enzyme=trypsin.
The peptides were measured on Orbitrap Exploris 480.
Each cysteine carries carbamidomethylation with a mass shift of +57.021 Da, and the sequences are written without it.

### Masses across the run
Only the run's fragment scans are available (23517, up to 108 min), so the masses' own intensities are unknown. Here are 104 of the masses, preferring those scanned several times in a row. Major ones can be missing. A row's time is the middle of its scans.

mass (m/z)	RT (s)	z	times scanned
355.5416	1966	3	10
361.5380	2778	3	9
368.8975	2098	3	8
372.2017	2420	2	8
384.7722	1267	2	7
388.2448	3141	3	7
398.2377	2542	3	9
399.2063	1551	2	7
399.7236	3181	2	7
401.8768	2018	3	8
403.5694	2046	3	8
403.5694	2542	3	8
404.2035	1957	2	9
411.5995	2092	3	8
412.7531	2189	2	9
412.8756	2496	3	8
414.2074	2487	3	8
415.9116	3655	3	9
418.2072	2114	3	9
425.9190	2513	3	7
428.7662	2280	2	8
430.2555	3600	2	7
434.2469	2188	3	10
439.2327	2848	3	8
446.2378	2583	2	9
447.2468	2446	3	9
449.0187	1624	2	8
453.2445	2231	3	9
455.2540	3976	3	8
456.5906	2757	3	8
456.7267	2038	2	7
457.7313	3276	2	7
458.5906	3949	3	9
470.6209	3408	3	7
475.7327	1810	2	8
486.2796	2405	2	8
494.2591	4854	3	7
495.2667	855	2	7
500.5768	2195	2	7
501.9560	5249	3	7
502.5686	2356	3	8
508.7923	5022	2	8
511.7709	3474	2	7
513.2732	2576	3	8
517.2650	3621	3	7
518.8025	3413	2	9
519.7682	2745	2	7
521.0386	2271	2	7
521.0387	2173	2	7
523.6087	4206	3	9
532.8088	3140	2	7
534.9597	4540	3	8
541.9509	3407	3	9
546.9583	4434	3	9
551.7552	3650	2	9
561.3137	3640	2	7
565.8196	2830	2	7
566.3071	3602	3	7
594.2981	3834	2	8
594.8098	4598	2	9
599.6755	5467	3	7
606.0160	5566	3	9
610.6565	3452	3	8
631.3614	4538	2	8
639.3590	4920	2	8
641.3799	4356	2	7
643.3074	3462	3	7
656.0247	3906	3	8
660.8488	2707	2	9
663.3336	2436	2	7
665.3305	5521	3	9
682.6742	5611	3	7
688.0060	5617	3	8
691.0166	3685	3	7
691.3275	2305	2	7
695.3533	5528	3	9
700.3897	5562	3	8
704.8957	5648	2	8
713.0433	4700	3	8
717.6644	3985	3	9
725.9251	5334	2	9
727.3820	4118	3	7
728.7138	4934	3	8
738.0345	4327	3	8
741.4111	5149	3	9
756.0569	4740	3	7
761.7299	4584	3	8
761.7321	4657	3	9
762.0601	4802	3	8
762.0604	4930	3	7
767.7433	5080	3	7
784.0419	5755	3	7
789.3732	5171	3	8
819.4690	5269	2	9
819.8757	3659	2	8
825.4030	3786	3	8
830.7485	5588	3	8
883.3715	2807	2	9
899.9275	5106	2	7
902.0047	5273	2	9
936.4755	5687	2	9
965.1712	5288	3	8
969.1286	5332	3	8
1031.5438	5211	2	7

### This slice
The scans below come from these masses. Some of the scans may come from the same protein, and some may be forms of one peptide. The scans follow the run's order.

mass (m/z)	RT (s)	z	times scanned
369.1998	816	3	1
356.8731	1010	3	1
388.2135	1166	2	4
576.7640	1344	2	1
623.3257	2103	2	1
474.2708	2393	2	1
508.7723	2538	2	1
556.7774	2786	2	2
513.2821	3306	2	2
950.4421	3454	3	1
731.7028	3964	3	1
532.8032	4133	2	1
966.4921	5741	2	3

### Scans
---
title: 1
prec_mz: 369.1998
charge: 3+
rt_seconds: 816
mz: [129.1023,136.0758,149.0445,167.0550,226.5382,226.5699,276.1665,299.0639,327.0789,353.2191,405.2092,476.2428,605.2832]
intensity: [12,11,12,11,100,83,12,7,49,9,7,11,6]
ID: AKSTLEAETR [90%]
Assignments:
* 276.1665 = y2+
* 405.2092 = y3+
* 476.2428 = y4+
* 605.2832 = y5+

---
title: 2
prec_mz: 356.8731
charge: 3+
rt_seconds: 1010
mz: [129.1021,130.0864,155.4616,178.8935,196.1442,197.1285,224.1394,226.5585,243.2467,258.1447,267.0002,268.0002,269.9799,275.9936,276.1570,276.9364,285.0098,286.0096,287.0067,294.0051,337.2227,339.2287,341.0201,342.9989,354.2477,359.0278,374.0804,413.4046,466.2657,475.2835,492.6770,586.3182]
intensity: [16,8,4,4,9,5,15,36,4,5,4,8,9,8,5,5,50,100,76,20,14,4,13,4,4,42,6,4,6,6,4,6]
ID: KEKPNVPEK [90%]
Assignments:
* 129.1021 = y1-H2O+
* 130.0864 = y1-NH3+
* 258.1447 = b2+
* 276.1570 = y2+
* 466.2657 = b4-NH3+
* 586.3182 = y5+

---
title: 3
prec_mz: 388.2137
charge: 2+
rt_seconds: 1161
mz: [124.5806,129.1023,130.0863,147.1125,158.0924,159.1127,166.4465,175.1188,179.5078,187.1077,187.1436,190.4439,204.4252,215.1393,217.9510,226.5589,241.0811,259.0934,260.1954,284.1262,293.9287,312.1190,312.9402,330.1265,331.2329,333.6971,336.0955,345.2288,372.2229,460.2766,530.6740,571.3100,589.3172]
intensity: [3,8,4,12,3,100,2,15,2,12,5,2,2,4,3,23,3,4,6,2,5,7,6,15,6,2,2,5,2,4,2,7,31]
ID: SVEEAIK [99%]
Source protein: a variant or close relative of EF-hand domain-containing protein (ENT78_06540, A0A7V4NFN0, Fervidobacterium pennivorans)
Assignments:
* 129.1023 = y1-H2O+
* 130.0863 = y1-NH3+
* 147.1125 = y1+
* 159.1127 = a2+
* 187.1077 = b2+
* 241.0811 = int. EE-H2O
* 259.0934 = int. EE
* 260.1954 = y2+
* 312.1190 = int. EEA-H2O
* 330.1265 = int. EEA
* 331.2329 = y3+
* 460.2766 = y4+
* 571.3100 = y5-H2O+
* 589.3172 = y5+

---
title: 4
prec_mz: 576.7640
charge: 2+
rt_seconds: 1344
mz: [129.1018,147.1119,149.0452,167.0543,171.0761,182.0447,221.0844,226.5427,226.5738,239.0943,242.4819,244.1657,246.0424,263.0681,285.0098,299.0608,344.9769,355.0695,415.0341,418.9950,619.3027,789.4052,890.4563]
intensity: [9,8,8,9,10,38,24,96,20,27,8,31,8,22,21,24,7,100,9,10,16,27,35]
ID: M[+15.9949]DTGDTALGQK [90%]
Assignments:
* 129.1018 = y1-H2O+
* 147.1119 = y1+
* 263.0681 = b2+
* 789.4052 = y8+
* 890.4563 = y9+

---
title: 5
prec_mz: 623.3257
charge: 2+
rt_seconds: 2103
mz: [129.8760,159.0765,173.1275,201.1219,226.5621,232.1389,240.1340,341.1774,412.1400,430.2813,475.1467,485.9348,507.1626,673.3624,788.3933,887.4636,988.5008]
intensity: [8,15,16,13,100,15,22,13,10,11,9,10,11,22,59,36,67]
ID: KEQSEVSVSPR [90%]
Assignments:
* 240.1340 = b2-H2O+
* 788.3933 = b7+
* 887.4636 = b8+
* 988.5008 = y9+

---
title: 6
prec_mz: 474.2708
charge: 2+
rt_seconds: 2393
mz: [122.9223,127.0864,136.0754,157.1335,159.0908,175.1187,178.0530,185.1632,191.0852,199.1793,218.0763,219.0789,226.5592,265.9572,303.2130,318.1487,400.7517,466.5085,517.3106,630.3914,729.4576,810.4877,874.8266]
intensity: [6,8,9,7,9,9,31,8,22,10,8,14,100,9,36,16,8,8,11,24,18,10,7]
ID: AM[+15.9949]VDIVKR [98%]
Assignments:
* 175.1187 = y1+
* 191.0852 = a2+
* 219.0789 = b2+
* 303.2130 = y2+
* 318.1487 = b3+
* 630.3914 = y5+
* 729.4576 = y6+

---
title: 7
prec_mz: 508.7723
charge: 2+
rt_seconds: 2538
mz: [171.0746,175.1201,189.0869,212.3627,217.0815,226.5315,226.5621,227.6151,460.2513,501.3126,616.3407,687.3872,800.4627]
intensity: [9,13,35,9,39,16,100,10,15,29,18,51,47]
ID: SEIADLNVR [95%]
Assignments:
* 175.1201 = y1+
* 189.0869 = a2+
* 217.0815 = b2+
* 501.3126 = y4+
* 616.3407 = y5+
* 687.3872 = y6+
* 800.4627 = y7+

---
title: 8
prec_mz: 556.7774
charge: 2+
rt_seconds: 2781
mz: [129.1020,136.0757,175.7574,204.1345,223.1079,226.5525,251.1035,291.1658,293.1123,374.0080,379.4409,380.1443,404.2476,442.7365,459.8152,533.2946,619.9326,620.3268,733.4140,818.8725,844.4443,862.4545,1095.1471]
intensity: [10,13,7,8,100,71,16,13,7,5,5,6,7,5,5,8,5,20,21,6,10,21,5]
ID: SYEVTEEKK [60%]; or SEYVTEEKK [5%]
These differ by one swap of neighbours.
Assignments (first sequence):
* 129.1020 = y1-H2O+
* 136.0757 = imm. Y
* 223.1079 = a2+
* 251.1035 = b2+
* 293.1123 = int. YE
* 380.1443 = b3+
* 404.2476 = y3+
* 533.2946 = y4+
* 733.4140 = y6+
* 844.4443 = y7-H2O+
* 862.4545 = y7+

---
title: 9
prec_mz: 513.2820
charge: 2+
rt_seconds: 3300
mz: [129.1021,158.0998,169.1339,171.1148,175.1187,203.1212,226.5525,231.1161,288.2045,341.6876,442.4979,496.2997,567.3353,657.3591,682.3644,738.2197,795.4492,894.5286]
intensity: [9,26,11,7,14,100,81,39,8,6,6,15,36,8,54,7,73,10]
ID: VMLQHELR [98%]
Assignments:
* 175.1187 = y1+
* 203.1212 = a2+
* 231.1161 = b2+
* 288.2045 = y2+
* 341.6876 = y5++
* 682.3644 = y5+
* 795.4492 = y6+

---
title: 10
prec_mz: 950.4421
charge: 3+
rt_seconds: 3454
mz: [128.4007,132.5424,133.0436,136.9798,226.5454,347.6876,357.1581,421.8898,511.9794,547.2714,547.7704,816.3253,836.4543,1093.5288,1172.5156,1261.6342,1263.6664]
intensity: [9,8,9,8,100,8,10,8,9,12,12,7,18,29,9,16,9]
ID: CPVPCQTQTVCVTGPAPCPTQTYVK [60%]
Assignments:
* 133.0436 = a1+
* 357.1581 = b3+
* 547.2714 = y9++
* 547.7704 = y9++ 13C
* 836.4543 = y7+
* 1093.5288 = y9+
* 1261.6342 = y11+

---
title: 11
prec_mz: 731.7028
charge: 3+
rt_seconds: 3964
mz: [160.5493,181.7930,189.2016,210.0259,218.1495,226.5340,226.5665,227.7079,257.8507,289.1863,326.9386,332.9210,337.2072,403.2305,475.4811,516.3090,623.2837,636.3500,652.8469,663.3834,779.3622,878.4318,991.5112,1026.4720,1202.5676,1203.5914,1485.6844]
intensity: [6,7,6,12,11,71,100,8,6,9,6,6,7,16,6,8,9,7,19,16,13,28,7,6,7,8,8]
ID: VHLDIQVGEHANDYAEIAAK [60%]
Assignments:
* 218.1495 = y2+
* 289.1863 = y3+
* 403.2305 = b7++
* 991.5112 = b9+
* 1202.5676 = y11+

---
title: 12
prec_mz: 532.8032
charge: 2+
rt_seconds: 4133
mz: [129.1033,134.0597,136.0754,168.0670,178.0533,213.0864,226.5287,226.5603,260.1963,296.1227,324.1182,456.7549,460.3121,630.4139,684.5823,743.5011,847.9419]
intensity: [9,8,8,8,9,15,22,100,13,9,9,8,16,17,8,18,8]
ID: KSYPETVLK [90%]
Assignments:
* 129.1033 = y1-H2O+
* 136.0754 = imm. Y
* 260.1963 = y2+
* 460.3121 = y4+

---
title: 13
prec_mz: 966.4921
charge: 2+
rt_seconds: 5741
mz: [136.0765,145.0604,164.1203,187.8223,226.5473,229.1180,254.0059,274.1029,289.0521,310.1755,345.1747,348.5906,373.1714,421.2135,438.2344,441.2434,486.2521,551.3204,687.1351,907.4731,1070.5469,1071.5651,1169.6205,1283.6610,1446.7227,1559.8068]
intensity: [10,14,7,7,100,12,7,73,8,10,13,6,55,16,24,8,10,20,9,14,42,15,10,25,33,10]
ID: IDSGLYLGSGYFTAIQNL [60%]
Assignments:
* 136.0765 = imm. Y
* 229.1180 = b2+
* 345.1747 = a4+
* 373.1714 = b4+
* 486.2521 = b5+
* 1283.6610 = y12+
* 1446.7227 = y13+
* 1559.8068 = y14+

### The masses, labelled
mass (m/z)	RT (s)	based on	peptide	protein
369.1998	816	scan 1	AKSTLEAETR	-
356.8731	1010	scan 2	KEKPNVPEK	-
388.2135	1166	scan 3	SVEEAIK	a variant or close relative of EF-hand domain-containing protein (A0A7V4NFN0)
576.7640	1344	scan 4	M[+15.9949]DTGDTALGQK	-
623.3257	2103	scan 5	KEQSEVSVSPR	-
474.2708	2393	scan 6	AM[+15.9949]VDIVKR	-
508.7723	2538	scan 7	SEIADLNVR	-
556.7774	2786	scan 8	SYEVTEEKK (uncertain)	-
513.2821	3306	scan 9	VMLQHELR	-
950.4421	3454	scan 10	CPVPCQTQTVCVTGPAPCPTQTYVK (uncertain)	-
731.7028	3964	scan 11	VHLDIQVGEHANDYAEIAAK (uncertain)	-
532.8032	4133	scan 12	KSYPETVLK	-
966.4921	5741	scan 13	IDSGLYLGSGYFTAIQNL (uncertain)	-